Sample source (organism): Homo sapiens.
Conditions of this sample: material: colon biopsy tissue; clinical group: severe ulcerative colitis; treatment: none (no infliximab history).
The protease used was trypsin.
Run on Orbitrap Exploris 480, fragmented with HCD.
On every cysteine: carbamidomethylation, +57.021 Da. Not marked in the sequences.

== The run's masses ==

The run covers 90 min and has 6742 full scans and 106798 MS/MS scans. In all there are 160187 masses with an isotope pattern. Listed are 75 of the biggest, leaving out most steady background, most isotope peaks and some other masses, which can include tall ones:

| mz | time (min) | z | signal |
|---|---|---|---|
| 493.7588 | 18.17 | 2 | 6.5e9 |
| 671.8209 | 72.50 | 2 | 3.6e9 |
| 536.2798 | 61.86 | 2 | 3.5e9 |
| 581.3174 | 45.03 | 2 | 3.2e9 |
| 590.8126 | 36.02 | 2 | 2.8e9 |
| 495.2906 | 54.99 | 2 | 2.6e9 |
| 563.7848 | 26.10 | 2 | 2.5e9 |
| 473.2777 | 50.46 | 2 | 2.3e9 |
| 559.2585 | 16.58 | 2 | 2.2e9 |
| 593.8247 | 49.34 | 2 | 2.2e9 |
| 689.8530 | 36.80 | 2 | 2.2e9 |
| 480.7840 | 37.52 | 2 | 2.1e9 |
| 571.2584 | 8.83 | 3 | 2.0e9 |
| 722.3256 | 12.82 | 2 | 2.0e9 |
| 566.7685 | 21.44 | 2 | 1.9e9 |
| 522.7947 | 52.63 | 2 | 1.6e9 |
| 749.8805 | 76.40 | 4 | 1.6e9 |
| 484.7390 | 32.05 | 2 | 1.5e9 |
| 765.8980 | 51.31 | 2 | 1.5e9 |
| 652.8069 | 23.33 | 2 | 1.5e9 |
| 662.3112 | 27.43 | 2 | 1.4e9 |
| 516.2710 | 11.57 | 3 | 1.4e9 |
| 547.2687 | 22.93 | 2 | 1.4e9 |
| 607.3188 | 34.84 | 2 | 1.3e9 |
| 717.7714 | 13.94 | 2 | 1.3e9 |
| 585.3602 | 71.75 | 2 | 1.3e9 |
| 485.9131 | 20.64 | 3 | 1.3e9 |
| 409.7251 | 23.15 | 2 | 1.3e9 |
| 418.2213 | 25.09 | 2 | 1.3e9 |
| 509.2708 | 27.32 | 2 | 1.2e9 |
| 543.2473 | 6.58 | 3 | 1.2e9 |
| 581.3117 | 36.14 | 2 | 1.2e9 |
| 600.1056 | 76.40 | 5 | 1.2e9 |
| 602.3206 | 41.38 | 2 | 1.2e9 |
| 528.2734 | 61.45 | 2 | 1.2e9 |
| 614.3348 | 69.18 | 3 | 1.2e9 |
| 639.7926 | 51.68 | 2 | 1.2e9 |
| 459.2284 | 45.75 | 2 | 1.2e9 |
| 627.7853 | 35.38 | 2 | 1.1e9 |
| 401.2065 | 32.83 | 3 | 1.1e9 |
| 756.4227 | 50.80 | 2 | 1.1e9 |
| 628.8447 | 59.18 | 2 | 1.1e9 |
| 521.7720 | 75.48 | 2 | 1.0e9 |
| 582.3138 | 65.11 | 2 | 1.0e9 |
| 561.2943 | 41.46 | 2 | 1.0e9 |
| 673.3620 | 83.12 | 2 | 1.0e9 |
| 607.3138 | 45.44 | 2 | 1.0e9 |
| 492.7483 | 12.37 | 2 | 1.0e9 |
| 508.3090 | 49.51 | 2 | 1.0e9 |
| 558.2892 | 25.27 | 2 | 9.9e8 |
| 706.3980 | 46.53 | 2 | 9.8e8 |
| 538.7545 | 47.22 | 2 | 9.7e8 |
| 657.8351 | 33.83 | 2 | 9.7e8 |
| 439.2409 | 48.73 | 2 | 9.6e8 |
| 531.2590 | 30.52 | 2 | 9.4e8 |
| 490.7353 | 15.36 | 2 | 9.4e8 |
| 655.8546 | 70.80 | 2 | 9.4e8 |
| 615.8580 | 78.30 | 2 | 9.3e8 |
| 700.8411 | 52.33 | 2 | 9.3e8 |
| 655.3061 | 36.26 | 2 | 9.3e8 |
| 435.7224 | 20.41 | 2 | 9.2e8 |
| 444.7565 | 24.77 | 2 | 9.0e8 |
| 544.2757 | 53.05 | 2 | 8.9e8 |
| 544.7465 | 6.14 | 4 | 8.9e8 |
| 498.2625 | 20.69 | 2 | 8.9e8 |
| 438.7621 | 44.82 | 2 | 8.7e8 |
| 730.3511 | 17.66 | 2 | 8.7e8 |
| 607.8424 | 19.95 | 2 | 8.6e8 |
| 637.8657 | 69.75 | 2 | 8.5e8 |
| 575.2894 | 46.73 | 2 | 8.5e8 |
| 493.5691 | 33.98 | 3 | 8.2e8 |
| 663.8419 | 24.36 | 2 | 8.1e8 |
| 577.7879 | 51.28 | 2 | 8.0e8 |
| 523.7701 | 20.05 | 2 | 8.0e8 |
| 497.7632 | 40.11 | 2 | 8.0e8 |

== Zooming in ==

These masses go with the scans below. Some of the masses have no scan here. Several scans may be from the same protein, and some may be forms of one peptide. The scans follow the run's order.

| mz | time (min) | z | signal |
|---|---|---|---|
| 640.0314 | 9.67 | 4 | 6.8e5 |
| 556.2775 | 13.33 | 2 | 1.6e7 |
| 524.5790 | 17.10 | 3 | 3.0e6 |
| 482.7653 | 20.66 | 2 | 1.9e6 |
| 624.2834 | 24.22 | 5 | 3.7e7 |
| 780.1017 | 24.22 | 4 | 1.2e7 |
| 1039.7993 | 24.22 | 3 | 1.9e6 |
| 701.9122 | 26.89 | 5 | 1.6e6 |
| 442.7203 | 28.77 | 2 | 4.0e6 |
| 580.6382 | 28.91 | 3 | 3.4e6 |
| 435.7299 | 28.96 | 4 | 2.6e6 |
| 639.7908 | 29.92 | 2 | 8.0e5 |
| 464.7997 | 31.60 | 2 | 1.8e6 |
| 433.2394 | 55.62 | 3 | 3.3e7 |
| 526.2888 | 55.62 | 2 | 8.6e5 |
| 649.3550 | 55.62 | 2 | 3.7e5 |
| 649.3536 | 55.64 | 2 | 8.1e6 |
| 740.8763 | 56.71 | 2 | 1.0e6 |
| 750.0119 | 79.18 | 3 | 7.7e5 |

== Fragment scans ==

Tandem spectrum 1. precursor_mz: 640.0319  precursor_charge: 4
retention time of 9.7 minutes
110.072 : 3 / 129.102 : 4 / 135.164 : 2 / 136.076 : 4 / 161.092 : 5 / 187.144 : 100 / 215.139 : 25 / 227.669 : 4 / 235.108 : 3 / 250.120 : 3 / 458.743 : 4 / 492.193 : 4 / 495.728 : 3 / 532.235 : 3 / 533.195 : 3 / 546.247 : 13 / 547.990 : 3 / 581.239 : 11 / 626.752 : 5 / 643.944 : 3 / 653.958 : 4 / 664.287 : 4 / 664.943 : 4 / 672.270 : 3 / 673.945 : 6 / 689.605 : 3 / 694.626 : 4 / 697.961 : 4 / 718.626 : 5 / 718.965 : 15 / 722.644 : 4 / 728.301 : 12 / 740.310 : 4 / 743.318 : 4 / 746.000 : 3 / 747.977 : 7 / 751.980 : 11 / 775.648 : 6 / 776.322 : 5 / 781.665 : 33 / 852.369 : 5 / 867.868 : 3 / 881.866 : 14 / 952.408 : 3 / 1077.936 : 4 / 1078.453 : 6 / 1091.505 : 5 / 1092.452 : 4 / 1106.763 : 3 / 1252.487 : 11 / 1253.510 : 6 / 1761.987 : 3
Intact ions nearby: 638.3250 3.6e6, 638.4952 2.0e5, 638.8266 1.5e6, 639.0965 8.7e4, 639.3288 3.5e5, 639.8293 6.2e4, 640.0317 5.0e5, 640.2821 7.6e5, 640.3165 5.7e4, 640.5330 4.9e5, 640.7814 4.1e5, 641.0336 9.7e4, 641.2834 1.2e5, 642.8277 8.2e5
What each peak is:
161.092  y(2)
581.239  y(5)
1252.487  y(10)
626.752  y(10)++
852.369  y(14)++
952.408  y(16)++
1077.936  y(19)++
718.965  y(19)+++
747.977  y(20)+++
781.665  y(21)+++
215.139  b(2)
187.144  a(2)
235.108  internal YA
492.193  internal PCYA
110.072  immonium H
136.076  immonium Y
Likeliest peptide: TLTSGGHAEHEGKPYCNHPCYAA [highly likely, 90%]

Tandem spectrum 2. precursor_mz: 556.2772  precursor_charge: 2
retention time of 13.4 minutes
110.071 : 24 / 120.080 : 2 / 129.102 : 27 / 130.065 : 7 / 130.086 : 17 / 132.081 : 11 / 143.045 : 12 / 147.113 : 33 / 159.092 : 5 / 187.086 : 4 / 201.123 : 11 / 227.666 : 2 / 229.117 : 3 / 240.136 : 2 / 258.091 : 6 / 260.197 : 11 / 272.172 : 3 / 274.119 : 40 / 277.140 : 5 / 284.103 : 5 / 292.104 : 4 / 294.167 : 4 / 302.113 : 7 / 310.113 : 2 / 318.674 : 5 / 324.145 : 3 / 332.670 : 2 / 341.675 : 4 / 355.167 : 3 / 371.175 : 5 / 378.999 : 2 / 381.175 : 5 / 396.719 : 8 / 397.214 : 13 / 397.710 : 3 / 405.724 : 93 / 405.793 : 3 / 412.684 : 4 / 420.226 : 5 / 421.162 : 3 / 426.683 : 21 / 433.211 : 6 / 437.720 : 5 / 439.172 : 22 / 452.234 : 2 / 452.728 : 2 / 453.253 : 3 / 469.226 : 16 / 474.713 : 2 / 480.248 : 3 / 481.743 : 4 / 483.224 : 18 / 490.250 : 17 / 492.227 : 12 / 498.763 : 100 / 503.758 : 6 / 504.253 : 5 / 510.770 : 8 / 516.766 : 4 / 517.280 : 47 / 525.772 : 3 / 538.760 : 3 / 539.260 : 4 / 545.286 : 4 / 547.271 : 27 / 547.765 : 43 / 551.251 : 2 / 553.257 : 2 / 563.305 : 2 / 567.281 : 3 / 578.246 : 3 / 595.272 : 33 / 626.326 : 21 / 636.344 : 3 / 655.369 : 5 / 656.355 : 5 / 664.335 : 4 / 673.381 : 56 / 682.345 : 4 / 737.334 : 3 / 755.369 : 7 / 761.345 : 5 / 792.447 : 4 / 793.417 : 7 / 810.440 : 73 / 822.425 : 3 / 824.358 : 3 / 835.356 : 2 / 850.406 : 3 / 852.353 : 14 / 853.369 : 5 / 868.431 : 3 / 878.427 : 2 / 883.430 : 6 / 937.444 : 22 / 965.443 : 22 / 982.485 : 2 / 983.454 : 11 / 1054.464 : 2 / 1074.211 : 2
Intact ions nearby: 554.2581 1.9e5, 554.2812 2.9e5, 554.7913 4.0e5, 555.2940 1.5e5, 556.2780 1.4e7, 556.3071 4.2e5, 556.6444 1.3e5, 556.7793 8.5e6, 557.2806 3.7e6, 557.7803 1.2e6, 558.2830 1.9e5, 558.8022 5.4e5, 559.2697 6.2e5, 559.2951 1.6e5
What each peak is:
147.113  y(1)
260.197  y(2)
420.226  y(3)
517.280  y(4)
673.381  y(5)
810.440  y(6)
405.724  y(6)++
498.763  y(7)++
302.113  b(2)
439.172  b(3)
595.272  b(4)
852.353  b(6)
426.683  b(6)++
965.443  b(7)
483.224  b(7)++
129.102  y(1)-H2O
130.086  y(1)-NH3
656.355  y(5)-NH3
793.417  y(6)-NH3
397.214  y(6)-NH3++
490.250  y(7)-NH3++
284.103  b(2)-H2O
421.162  b(3)-H2O
578.246  b(4)-NH3
474.713  b(7)-NH3++
274.119  a(2)
567.281  a(4)
824.358  a(6)
937.444  a(7)
547.271  parent-H2O++
547.765  parent-NH3++
258.091  internal PC
294.167  internal HR
324.145  internal WH
371.175  internal PCL
480.248  internal WHR
551.251  internal HRPC
110.071  immonium H
159.092  immonium W
Likeliest peptide: DWHRPCLK [almost certain, 99%]

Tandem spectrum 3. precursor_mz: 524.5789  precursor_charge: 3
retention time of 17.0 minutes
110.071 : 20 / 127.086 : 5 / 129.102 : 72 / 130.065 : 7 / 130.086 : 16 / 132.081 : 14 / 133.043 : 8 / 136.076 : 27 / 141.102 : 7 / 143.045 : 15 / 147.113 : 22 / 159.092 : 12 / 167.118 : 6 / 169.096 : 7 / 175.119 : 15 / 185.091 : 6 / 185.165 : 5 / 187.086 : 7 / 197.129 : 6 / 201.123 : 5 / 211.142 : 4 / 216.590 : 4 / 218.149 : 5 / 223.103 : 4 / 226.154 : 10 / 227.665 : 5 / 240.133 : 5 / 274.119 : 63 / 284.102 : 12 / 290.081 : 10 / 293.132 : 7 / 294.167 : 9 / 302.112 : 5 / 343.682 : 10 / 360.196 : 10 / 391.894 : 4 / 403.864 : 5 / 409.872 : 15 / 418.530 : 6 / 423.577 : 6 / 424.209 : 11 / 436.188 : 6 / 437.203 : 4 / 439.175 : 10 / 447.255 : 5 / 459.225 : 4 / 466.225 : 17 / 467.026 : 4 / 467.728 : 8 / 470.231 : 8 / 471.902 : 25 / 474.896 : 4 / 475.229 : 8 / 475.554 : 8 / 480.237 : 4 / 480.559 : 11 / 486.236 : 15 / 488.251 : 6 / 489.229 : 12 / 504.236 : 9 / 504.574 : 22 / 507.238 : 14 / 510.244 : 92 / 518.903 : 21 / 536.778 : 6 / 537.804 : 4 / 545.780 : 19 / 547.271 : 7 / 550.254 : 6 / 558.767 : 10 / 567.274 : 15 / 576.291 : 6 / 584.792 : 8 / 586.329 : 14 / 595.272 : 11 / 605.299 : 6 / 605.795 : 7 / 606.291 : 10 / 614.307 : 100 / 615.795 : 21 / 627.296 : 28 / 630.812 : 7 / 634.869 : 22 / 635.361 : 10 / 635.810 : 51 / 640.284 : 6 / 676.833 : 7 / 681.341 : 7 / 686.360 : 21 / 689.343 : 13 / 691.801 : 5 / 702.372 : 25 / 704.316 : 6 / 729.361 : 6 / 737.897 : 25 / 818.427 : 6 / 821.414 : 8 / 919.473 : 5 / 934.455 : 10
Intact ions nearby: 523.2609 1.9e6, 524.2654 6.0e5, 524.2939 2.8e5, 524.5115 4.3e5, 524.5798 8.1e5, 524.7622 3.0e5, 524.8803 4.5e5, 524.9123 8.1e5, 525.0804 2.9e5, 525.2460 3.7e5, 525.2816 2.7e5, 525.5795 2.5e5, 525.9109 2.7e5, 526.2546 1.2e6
Against scan 2, the neutral mass is about 460.18 Da heavier. The peaks in common include scan 2's b(2), b(3), b(4) and y(1). Moved by the same mass, divided by the ion's charge: that scan's y(6)++ to 635.810 (y(9)++ here).
What each peak is:
147.113  y(1)
436.188  y(3)
489.229  y(7)++
567.274  y(8)++
635.810  y(9)++
424.209  y(9)+++
486.236  y(10)+++
302.112  b(2)
439.175  b(3)
595.272  b(4)
129.102  y(1)-H2O
130.086  y(1)-NH3
558.767  y(8)-NH3++
627.296  y(9)-NH3++
284.102  b(2)-H2O
640.284  b(9)-NH3++
274.119  a(2)
518.903  parent-NH3+++
110.071  immonium H
133.043  immonium C(cam)
159.092  immonium W
Likeliest peptide: DWHRPCLK[+43.0058]CEK [more likely than not, 80%] or none of these [less likely, 20%]

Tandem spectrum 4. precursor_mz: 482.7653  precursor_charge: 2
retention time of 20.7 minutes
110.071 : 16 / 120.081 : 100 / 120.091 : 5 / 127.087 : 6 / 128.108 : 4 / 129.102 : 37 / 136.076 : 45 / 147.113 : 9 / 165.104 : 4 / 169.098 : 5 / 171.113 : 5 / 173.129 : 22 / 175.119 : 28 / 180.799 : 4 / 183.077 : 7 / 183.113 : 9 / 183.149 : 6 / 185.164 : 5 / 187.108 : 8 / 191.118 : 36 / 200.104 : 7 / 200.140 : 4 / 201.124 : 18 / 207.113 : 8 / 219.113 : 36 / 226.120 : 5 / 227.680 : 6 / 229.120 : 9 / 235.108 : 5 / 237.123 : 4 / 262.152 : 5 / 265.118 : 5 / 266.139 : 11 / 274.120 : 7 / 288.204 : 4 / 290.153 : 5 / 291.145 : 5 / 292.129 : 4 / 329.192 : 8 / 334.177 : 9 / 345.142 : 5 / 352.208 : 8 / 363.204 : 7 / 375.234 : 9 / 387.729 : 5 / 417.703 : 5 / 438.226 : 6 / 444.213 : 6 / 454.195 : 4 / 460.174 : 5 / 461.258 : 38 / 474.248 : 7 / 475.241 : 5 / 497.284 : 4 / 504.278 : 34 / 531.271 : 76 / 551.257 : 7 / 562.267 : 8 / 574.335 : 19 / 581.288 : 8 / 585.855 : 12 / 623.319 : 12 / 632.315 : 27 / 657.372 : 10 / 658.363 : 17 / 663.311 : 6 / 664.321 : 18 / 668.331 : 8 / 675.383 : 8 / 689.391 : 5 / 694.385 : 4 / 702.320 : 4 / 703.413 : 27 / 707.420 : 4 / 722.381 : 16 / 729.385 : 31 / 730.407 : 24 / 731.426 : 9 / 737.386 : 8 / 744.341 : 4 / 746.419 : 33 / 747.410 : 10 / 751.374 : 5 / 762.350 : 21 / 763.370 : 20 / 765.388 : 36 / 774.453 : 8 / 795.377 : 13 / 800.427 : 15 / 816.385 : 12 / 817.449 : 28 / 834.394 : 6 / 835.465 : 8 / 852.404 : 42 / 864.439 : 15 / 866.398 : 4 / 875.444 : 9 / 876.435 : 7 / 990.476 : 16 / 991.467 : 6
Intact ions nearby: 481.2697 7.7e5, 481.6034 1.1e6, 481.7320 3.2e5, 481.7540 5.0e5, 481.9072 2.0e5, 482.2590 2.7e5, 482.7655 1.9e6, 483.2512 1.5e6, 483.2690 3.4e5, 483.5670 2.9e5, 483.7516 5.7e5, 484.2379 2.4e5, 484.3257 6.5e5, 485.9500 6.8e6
What each peak is:
175.119  y(1)
262.152  y(2)
375.234  y(3)
504.278  y(4)
675.383  y(5)
746.419  y(6)
817.449  y(7)
219.113  b(2)
290.153  b(3)
461.258  b(4)
657.372  y(5)-H2O
658.363  y(5)-NH3
329.192  y(5)-H2O++
729.385  y(6)-NH3
800.427  y(7)-NH3
191.118  a(2)
474.248  parent-NH3++
120.081  immonium F
Likeliest peptide: FAAK[+43.0058]ELSR [highly likely, 90%]

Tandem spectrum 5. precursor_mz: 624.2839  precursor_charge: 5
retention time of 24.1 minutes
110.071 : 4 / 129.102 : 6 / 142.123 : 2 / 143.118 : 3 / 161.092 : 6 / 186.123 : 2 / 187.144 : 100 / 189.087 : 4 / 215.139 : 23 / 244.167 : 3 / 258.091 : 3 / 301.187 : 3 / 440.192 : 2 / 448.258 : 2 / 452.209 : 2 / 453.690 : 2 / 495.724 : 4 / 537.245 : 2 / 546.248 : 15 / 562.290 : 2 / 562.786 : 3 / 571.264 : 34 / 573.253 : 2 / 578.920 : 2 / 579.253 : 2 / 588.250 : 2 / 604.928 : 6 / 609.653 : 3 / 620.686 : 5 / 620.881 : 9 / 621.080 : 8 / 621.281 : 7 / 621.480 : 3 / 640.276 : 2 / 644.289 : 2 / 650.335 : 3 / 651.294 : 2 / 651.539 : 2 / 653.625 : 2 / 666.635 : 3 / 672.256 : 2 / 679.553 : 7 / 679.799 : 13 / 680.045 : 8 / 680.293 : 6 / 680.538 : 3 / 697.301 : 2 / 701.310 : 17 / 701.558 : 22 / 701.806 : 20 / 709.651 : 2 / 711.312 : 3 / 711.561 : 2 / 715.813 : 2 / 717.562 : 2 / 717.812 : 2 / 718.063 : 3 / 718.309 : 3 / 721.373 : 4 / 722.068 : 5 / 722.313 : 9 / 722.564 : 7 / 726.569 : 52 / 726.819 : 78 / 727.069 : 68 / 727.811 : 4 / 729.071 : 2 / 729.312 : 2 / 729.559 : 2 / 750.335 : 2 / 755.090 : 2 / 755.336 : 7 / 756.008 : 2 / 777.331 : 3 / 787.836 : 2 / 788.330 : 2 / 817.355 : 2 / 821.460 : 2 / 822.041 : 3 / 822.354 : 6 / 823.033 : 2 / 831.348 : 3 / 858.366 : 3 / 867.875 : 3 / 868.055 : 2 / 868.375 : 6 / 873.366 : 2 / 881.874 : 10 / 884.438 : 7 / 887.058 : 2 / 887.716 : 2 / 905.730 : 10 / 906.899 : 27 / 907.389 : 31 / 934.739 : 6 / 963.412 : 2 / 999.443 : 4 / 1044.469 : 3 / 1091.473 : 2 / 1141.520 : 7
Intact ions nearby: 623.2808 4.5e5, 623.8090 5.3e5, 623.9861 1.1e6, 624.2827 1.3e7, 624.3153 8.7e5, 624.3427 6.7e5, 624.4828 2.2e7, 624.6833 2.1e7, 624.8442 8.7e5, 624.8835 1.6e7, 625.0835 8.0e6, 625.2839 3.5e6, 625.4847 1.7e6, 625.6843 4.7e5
Compared with scan 1, this peptide measures about 560.28 Da heavier. The peaks in common include scan 1's b(2). Shifted by that mass, divided by the ion's charge: scan 1's y(2) to 721.373 (y(7) here), y(5) to 1141.520 (y(10) here), y(10)++ to 906.899 (y(15)++ here), y(19)+++ to 905.730 (y(24)+++ here), y(20)+++ to 934.739 (y(25)+++ here).
What each peak is:
244.167  y(2)
301.187  y(3)
448.258  y(4)
650.335  y(6)
721.373  y(7)
884.438  y(8)
1044.469  y(9)
1141.520  y(10)
571.264  y(10)++
858.366  y(14)++
906.899  y(15)++
604.928  y(15)+++
999.443  y(17)++
666.635  y(17)+++
709.651  y(18)+++
755.336  y(19)+++
905.730  y(24)+++
934.739  y(25)+++
215.139  b(2)
129.102  y(1)-H2O
187.144  a(2)
620.686  parent-H2O^5
620.881  parent-NH3^5
672.256  internal PYCNH
110.071  immonium H
621.080  parent-NH3^5 13C
621.281  parent-NH3^5 13C2
621.480  parent-NH3^5 13C3
Likeliest peptide: TLTSGGHAEHEGKPYCNHPCYAAMFGPK [almost certain, 99%]

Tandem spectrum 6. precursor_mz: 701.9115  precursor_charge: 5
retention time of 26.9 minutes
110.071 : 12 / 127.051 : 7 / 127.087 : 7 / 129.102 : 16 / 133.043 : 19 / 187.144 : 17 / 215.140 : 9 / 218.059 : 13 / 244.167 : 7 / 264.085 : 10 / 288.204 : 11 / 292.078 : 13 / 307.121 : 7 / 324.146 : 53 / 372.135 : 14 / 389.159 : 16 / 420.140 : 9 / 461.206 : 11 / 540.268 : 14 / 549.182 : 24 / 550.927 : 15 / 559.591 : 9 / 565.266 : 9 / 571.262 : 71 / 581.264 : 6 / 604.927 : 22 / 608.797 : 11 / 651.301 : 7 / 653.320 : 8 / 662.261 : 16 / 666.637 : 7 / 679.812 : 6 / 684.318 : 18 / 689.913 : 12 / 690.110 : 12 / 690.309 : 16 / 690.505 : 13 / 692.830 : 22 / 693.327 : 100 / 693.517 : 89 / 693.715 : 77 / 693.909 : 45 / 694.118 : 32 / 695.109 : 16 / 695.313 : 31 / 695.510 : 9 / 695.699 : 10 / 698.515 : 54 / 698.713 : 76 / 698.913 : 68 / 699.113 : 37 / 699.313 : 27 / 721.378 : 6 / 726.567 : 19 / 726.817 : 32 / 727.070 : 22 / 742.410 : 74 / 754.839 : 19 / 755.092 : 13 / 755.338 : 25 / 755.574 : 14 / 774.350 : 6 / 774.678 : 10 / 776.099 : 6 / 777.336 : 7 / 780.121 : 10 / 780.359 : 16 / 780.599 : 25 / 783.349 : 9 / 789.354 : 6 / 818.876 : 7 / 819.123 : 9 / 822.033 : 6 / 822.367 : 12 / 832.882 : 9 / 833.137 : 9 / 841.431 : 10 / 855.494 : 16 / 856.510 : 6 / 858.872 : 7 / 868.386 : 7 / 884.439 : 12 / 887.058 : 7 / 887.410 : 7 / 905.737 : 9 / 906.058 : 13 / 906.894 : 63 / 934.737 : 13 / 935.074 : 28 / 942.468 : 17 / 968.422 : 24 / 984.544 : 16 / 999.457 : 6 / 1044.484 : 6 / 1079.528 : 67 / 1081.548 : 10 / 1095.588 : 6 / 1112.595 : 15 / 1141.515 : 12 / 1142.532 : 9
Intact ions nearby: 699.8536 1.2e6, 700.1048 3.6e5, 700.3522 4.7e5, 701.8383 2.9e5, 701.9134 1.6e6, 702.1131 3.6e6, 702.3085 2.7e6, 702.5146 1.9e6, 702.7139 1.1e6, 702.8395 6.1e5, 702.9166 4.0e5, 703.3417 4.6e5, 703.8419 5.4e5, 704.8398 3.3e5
Against scan 5, this peptide measures about 388.14 Da heavier. Recurring here: scan 5's y(10)++, y(15)++, y(15)+++, y(17)++, y(17)+++, y(19)+++, y(24)+++ and y(25)+++.
What each peak is:
244.167  y(2)
721.378  y(7)
884.439  y(8)
1044.484  y(9)
1141.515  y(10)
571.262  y(10)++
906.894  y(15)++
604.927  y(15)+++
999.457  y(17)++
666.637  y(17)+++
755.338  y(19)+++
822.033  y(21)+++
905.737  y(24)+++
934.737  y(25)+++
968.422  y(26)+++
218.059  b(2)
389.159  b(3)
690.309  b(13)++
754.839  b(14)++
783.349  b(15)++
565.266  b(16)+++
129.102  y(1)-H2O
372.135  b(3)-NH3
774.350  b(7)-NH3
887.410  b(9)-H2O
133.043  a(1)
698.515  parent-NH3^5
110.071  immonium H
698.713  parent-NH3^5 13C
698.913  parent-NH3^5 13C2
699.113  parent-NH3^5 13C3
822.367  y(21)+++ 13C
935.074  y(25)+++ 13C
Likeliest peptide: CGK[+43.0058]TLTSGGHAEHEGKPYCNHPCYAAMFGPK [highly likely, 90%]

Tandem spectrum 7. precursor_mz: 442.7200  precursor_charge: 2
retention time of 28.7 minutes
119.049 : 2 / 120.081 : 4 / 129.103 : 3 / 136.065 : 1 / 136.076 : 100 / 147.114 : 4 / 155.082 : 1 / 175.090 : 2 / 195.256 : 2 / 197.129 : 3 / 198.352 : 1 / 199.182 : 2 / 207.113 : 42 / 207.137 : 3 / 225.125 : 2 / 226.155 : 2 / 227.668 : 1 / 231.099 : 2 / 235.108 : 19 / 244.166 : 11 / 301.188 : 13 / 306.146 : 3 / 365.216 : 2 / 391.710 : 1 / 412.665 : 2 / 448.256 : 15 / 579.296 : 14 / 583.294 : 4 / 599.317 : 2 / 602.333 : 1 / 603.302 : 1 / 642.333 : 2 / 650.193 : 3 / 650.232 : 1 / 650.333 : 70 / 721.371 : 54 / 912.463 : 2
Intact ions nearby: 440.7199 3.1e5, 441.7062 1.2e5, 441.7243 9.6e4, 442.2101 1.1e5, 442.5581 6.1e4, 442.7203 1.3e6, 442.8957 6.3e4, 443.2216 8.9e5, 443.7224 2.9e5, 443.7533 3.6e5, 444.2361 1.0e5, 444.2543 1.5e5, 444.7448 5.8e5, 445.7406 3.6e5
Relative to scan 5, the neutral mass is about 2232.96 Da lighter. Shared peaks include scan 5's y(2), y(3), y(4), y(6) and y(7).
What each peak is:
147.114  y(1)
244.166  y(2)
301.188  y(3)
448.256  y(4)
579.296  y(5)
650.333  y(6)
721.371  y(7)
235.108  b(2)
306.146  b(3)
129.103  y(1)-H2O
226.155  y(2)-H2O
207.113  a(2)
155.082  internal GP
120.081  immonium F
136.076  immonium Y
Likeliest peptide: YAAMFGPK [almost certain, 99%]

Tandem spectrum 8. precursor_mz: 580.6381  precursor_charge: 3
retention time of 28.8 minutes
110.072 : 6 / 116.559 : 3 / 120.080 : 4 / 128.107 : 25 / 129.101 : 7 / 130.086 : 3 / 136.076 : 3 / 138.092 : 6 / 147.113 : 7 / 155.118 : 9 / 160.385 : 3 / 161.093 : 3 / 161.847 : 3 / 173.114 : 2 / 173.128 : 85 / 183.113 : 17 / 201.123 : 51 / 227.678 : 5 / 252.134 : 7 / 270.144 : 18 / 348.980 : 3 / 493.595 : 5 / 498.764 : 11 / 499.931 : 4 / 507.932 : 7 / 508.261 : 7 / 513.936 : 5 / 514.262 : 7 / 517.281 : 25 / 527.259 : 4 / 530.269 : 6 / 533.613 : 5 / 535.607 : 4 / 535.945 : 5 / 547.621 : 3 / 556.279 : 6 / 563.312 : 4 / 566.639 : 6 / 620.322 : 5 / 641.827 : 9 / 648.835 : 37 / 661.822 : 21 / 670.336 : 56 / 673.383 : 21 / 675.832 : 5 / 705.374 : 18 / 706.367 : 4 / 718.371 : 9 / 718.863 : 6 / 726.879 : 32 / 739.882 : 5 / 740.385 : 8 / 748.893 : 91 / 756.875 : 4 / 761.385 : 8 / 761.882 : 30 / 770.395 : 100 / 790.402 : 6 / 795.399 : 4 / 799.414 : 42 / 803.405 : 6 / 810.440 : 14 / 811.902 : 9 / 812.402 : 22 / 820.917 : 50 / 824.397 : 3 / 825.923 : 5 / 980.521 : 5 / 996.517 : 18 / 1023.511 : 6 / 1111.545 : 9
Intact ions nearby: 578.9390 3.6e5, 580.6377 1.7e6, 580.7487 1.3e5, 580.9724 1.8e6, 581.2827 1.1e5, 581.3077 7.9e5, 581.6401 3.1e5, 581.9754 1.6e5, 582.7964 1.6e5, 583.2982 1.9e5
Against scan 2, the neutral mass is about 628.35 Da heavier. The peaks in common include that scan's y(1), y(4), y(5), y(6) and y(7)++.
What each peak is:
147.113  y(1)
517.281  y(4)
673.383  y(5)
810.440  y(6)
996.517  y(7)
498.764  y(7)++
1111.545  y(8)
556.279  y(8)++
641.827  y(9)++
670.336  y(10)++
726.879  y(11)++
770.395  y(12)++
513.936  y(12)+++
820.917  y(13)++
201.123  b(2)
129.101  y(1)-H2O
130.086  y(1)-NH3
661.822  y(10)-NH3++
718.371  y(11)-NH3++
761.385  y(12)-H2O++
761.882  y(12)-NH3++
812.402  y(13)-NH3++
183.113  b(2)-H2O
270.144  b(3)-H2O
173.128  a(2)
110.072  immonium H
Likeliest peptide: VTSLGK[+43.0058]DWHRPCLK [highly likely, 85%] or none of these [less likely, 15%]

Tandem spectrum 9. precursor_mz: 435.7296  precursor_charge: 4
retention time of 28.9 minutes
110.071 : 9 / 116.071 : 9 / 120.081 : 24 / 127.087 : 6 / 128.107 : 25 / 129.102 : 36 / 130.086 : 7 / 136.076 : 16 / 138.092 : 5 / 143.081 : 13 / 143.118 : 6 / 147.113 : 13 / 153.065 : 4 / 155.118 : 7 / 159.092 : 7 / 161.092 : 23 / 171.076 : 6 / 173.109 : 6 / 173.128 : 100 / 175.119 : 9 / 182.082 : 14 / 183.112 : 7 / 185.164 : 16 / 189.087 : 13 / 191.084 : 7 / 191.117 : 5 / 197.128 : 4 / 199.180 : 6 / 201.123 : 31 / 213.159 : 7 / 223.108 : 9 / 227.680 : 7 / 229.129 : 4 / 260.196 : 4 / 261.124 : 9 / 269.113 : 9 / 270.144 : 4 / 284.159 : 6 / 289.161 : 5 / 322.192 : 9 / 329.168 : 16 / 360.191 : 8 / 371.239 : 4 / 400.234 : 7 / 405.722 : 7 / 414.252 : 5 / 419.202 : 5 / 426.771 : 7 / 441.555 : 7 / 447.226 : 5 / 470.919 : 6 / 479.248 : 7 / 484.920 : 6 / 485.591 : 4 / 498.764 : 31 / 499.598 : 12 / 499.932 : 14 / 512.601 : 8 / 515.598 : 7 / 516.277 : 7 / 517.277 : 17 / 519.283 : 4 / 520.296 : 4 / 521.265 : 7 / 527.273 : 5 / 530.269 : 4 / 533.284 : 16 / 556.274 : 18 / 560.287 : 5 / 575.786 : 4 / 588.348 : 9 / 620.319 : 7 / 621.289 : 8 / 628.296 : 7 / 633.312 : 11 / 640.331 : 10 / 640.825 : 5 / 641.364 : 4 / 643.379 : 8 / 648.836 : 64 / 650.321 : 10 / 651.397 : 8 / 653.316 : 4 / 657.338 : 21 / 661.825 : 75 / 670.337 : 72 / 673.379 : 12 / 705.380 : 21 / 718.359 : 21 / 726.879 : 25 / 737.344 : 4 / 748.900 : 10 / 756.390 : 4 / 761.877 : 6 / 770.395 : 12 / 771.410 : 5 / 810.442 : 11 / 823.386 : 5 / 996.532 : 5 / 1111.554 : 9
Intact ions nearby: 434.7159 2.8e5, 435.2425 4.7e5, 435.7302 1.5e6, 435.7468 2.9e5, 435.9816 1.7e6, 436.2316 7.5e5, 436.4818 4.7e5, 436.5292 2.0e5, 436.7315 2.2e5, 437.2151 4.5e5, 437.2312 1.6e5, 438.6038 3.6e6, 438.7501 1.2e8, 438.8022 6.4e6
Same neutral mass as scan 8, at another charge and at about the same time. Recurring here: scan 8's y(6), y(7), y(7)++, y(8), y(8)++, y(10)++, y(11)++ and y(12)++.
What each peak is:
147.113  y(1)
260.196  y(2)
517.277  y(4)
673.379  y(5)
810.442  y(6)
405.722  y(6)++
996.532  y(7)
498.764  y(7)++
1111.554  y(8)
556.274  y(8)++
670.337  y(10)++
447.226  y(10)+++
726.879  y(11)++
484.920  y(11)+++
770.395  y(12)++
201.123  b(2)
129.102  y(1)-H2O
130.086  y(1)-NH3
633.312  y(9)-NH3++
661.825  y(10)-NH3++
718.359  y(11)-NH3++
761.877  y(12)-NH3++
183.112  b(2)-H2O
270.144  b(3)-H2O
173.128  a(2)
161.092  internal TS-CO
171.076  internal TS-H2O
189.087  internal TS
229.129  internal GK[+43.0058]
527.273  internal RPCL
110.071  immonium H
159.092  immonium W
Likeliest peptide: VTSLGK[+43.0058]DWHRPCLK [more likely than not, 80%] or none of these [less likely, 20%]

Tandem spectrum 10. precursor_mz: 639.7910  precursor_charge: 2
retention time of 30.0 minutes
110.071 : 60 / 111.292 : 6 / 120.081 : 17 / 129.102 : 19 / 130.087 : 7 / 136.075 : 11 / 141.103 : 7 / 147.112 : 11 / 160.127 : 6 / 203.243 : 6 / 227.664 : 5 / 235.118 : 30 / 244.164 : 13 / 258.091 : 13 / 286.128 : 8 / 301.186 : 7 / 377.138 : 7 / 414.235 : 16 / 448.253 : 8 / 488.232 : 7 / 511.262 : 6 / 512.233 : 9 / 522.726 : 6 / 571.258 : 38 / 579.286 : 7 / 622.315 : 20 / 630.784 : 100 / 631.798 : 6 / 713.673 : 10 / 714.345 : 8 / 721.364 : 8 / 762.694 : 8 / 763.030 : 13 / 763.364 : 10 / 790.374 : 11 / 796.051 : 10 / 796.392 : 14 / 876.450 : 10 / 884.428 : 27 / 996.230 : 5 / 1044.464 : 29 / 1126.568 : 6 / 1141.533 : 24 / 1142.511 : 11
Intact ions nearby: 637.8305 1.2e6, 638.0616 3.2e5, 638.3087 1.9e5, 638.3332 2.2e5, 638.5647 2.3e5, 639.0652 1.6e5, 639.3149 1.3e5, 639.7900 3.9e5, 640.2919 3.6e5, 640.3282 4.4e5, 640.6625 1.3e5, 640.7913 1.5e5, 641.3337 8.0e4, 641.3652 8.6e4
Against scan 7, the neutral mass is about 394.14 Da heavier. Recurring here: that scan's y(1), y(2), y(3), y(4), y(5) and y(7). Shifted by that mass: scan 7's y(6) to 1044.464 (y(9) here).
What each peak is:
147.112  y(1)
244.164  y(2)
301.186  y(3)
448.253  y(4)
579.286  y(5)
721.364  y(7)
884.428  y(8)
1044.464  y(9)
522.726  y(9)++
571.258  y(10)++
235.118  b(2)
129.102  y(1)-H2O
130.087  y(1)-NH3
377.138  b(3)-H2O
630.784  parent-H2O++
258.091  internal PC
110.071  immonium H
120.081  immonium F
136.075  immonium Y
Likeliest peptide: HPCYAAMFGPK [almost certain, 99%]

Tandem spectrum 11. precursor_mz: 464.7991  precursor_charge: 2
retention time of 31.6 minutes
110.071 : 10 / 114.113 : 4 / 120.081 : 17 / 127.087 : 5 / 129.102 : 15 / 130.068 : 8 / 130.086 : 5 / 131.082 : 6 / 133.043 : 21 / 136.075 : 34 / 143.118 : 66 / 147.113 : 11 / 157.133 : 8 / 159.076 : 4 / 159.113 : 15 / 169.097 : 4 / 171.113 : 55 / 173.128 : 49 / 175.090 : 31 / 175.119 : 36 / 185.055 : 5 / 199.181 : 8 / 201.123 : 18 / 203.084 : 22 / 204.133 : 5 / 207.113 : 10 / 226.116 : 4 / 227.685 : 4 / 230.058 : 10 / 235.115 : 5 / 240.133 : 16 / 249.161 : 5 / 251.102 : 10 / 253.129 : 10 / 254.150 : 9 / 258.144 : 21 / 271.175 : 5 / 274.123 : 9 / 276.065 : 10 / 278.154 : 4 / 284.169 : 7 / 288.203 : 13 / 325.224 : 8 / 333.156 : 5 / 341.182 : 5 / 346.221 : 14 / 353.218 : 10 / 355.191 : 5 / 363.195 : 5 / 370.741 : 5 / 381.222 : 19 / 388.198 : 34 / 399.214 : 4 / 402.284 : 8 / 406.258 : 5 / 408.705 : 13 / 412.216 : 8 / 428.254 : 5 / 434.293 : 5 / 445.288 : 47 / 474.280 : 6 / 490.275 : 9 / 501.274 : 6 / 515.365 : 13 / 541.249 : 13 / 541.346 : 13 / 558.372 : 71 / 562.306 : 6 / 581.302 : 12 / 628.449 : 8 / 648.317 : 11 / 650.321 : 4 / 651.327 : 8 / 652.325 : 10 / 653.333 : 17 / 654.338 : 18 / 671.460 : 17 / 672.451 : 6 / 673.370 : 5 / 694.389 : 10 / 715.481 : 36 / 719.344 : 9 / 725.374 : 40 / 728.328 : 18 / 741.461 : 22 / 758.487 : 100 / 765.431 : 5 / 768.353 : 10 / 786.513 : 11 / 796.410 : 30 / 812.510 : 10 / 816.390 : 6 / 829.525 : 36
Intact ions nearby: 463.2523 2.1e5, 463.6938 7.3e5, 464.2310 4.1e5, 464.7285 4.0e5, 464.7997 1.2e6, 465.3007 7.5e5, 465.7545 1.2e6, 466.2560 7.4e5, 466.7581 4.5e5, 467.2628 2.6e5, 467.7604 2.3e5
What each peak is:
175.119  y(1)
346.221  y(2)
445.288  y(3)
558.372  y(4)
671.460  y(5)
758.487  y(6)
829.525  y(7)
171.113  b(2)
258.144  b(3)
541.346  y(4)-NH3
271.175  y(4)-NH3++
741.461  y(6)-NH3
370.741  y(6)-H2O++
406.258  y(7)-H2O++
240.133  b(3)-H2O
353.218  b(4)-H2O
143.118  a(2)
Likeliest peptide: VASLLVK[+43.0058]R [highly likely, 90%]

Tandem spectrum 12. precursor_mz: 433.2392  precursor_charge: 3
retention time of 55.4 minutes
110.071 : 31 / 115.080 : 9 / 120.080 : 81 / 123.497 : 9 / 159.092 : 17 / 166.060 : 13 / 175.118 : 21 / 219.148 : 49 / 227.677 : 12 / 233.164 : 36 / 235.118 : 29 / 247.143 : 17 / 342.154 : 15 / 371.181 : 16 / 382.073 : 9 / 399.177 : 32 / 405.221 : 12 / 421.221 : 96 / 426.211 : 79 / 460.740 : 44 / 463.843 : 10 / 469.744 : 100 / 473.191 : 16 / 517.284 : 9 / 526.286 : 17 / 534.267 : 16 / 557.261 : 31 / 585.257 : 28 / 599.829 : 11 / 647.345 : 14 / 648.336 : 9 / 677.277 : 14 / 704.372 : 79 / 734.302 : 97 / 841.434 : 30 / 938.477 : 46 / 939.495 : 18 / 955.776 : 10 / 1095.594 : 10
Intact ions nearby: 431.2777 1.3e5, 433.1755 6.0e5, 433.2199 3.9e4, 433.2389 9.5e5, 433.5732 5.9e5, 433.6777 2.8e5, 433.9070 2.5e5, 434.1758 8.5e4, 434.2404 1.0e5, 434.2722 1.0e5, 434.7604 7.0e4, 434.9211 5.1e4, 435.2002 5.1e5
What each peak is:
175.118  y(1)
534.267  y(4)
647.345  y(5)
704.372  y(6)
841.434  y(7)
421.221  y(7)++
938.477  y(8)
469.744  y(8)++
526.286  y(9)++
599.829  y(10)++
247.143  b(2)
460.740  y(8)-H2O++
517.284  y(9)-H2O++
219.148  a(2)
235.118  internal PH
405.221  internal IPHG
110.071  immonium H
120.080  immonium F
Likeliest peptide: VFIPHGLIMDR [almost certain, 99%]

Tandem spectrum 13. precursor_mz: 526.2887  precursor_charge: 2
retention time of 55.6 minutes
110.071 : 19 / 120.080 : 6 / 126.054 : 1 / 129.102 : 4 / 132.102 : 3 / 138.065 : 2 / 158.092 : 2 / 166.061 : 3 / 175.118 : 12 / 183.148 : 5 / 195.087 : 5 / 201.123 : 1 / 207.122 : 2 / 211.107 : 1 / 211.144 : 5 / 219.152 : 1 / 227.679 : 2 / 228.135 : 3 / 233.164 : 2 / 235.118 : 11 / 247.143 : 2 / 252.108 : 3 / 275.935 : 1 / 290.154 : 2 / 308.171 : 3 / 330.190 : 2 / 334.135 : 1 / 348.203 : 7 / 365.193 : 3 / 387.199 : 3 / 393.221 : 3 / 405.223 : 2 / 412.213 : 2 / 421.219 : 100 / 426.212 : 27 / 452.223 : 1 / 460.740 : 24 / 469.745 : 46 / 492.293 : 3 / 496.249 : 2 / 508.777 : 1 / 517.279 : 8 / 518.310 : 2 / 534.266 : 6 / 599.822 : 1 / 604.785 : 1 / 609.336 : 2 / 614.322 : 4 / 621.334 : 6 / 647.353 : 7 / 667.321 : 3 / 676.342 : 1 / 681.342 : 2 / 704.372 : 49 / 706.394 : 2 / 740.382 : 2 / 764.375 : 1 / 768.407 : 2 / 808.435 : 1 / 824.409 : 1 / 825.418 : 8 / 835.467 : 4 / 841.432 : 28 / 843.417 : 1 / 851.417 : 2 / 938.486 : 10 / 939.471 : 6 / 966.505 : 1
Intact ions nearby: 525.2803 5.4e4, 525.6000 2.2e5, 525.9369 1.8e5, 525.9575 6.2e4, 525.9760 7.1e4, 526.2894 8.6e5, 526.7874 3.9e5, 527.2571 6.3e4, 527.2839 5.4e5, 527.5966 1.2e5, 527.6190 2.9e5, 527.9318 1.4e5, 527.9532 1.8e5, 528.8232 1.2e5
Against scan 12, this peptide measures about 246.13 Da lighter. The two peak together, so the shorter may have broken off the longer in the ion source. Shared peaks include scan 12's y(1), y(4), y(5), y(6), y(7), y(7)++, y(8) and y(8)++.
What each peak is:
175.118  y(1)
534.266  y(4)
647.353  y(5)
704.372  y(6)
841.432  y(7)
421.219  y(7)++
938.486  y(8)
469.745  y(8)++
211.144  b(2)
348.203  b(3)
405.223  b(4)
518.310  b(5)
158.092  y(1)-NH3
824.409  y(7)-NH3
412.213  y(7)-H2O++
460.740  y(8)-H2O++
330.190  b(3)-H2O
183.148  a(2)
517.279  parent-H2O++
195.087  internal HG
207.122  internal PH-CO
235.118  internal PH
308.171  internal HGL
110.071  immonium H
Likeliest peptide: IPHGLIMDR [almost certain, 99%]

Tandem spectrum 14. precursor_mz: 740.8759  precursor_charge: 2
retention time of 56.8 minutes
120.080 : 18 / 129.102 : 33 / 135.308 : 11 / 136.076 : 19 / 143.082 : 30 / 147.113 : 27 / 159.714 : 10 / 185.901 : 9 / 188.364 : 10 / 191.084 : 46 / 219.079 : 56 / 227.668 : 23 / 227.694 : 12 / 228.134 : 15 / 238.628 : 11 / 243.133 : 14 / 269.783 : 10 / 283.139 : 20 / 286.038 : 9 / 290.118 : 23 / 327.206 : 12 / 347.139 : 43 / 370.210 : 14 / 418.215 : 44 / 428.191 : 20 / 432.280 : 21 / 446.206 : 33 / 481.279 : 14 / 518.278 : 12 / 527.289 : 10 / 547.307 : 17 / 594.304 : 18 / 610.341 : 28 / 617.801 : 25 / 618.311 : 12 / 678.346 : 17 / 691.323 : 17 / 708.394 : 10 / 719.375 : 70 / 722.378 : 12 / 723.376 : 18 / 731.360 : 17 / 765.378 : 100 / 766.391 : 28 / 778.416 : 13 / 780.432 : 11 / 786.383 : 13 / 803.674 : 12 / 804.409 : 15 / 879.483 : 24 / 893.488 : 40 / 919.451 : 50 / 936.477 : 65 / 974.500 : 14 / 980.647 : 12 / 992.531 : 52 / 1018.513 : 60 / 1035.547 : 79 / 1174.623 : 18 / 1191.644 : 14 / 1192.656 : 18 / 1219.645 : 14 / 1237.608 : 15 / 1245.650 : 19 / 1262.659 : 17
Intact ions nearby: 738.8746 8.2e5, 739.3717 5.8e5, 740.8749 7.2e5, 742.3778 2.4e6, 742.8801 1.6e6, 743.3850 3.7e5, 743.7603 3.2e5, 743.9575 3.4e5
What each peak is:
147.113  y(1)
432.280  y(4)
547.307  y(5)
678.346  y(6)
765.378  y(7)
936.477  y(8)
1035.547  y(9)
518.278  y(9)++
1191.644  y(11)
1262.659  y(12)
219.079  b(2)
290.118  b(3)
347.139  b(4)
446.206  b(5)
129.102  y(1)-H2O
919.451  y(8)-NH3
1018.513  y(9)-NH3
1174.623  y(11)-NH3
1245.650  y(12)-NH3
428.191  b(5)-H2O
786.383  b(8)-NH3
191.084  a(2)
228.134  internal AGV
1192.656  y(11) 13C
Likeliest peptide: SMAGVVK[+43.0058]SMDATLK [highly likely, 90%]

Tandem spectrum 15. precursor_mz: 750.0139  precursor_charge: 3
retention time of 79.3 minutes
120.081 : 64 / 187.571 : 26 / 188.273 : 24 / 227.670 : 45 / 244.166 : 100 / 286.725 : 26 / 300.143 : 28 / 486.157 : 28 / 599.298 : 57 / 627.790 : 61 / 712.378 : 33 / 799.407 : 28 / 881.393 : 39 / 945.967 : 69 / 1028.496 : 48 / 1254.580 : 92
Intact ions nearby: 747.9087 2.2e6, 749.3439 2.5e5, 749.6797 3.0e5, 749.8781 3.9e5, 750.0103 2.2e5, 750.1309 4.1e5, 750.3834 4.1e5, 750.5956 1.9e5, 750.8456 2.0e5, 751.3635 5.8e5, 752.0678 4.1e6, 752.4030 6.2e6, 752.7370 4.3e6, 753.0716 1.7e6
What each peak is:
599.298  y(4)
712.378  y(5)
799.407  y(6)
1028.496  y(8)
1254.580  y(10)
627.790  y(10)++
881.393  b(7)
120.081  immonium F
Likeliest peptide: LFCDPTFLPENDSLFYNR [highly likely, 90%]

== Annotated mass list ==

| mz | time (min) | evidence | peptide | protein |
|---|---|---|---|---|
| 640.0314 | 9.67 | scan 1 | TLTSGGHAEHEGKPYCNHPCYAA | CRIP1 |
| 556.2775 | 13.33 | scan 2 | DWHRPCLK | CRIP1 |
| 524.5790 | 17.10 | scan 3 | DWHRPCLK[+43.0058]CEK (uncertain) | CRIP1, if the peptide is right |
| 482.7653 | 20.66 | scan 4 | FAAK[+43.0058]ELSR | CHMP1B |
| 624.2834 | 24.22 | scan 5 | TLTSGGHAEHEGKPYCNHPCYAAMFGPK | CRIP1 |
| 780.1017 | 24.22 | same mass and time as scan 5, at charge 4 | TLTSGGHAEHEGKPYCNHPCYAAMFGPK | CRIP1 |
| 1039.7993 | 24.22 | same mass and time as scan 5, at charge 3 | TLTSGGHAEHEGKPYCNHPCYAAMFGPK | CRIP1 |
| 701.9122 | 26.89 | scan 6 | CGK[+43.0058]TLTSGGHAEHEGKPYCNHPCYAAMFGPK | CRIP1 |
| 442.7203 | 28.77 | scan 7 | YAAMFGPK | CRIP1 |
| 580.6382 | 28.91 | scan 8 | VTSLGK[+43.0058]DWHRPCLK | CRIP1 |
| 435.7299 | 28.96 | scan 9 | VTSLGK[+43.0058]DWHRPCLK (uncertain) | CRIP1, if the peptide is right |
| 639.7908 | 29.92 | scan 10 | HPCYAAMFGPK | CRIP1 |
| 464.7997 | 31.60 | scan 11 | VASLLVK[+43.0058]R | HPRT1 (or a close relative) |
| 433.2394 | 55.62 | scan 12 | VFIPHGLIMDR | HPRT1 |
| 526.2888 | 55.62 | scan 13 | IPHGLIMDR | HPRT1 |
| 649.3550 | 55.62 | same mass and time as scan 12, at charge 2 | VFIPHGLIMDR | HPRT1 |
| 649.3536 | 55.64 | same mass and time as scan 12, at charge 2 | VFIPHGLIMDR | HPRT1 |
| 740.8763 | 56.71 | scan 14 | SMAGVVK[+43.0058]SMDATLK | CHMP1B |
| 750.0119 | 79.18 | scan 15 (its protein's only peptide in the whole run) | LFCDPTFLPENDSLFYNR | CAPN6 (rests on one peptide) |

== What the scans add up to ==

- Scans 1, 2, 5, 6, 7, 8 and 10: 7 peptides of Cysteine-rich protein 1 (CRIP1, P50238). These scans cover residues 17-30 and 34-64 of its 77 residues. Scans 3 and 9 may belong here too.
- Scans 4 and 14: 2 peptides of Charged multivesicular body protein 1b (CHMP1B, Q7LBR1). These scans cover residues 13-20 and 91-104 of its 199 residues.
- Scans 11, 12 and 13: 3 peptides of Hypoxanthine-guanine phosphoribosyltransferase (HPRT1, P00492). These scans cover residues 35-45 and 160-167 of its 218 residues. 1 of the peptides could also come from a close relative.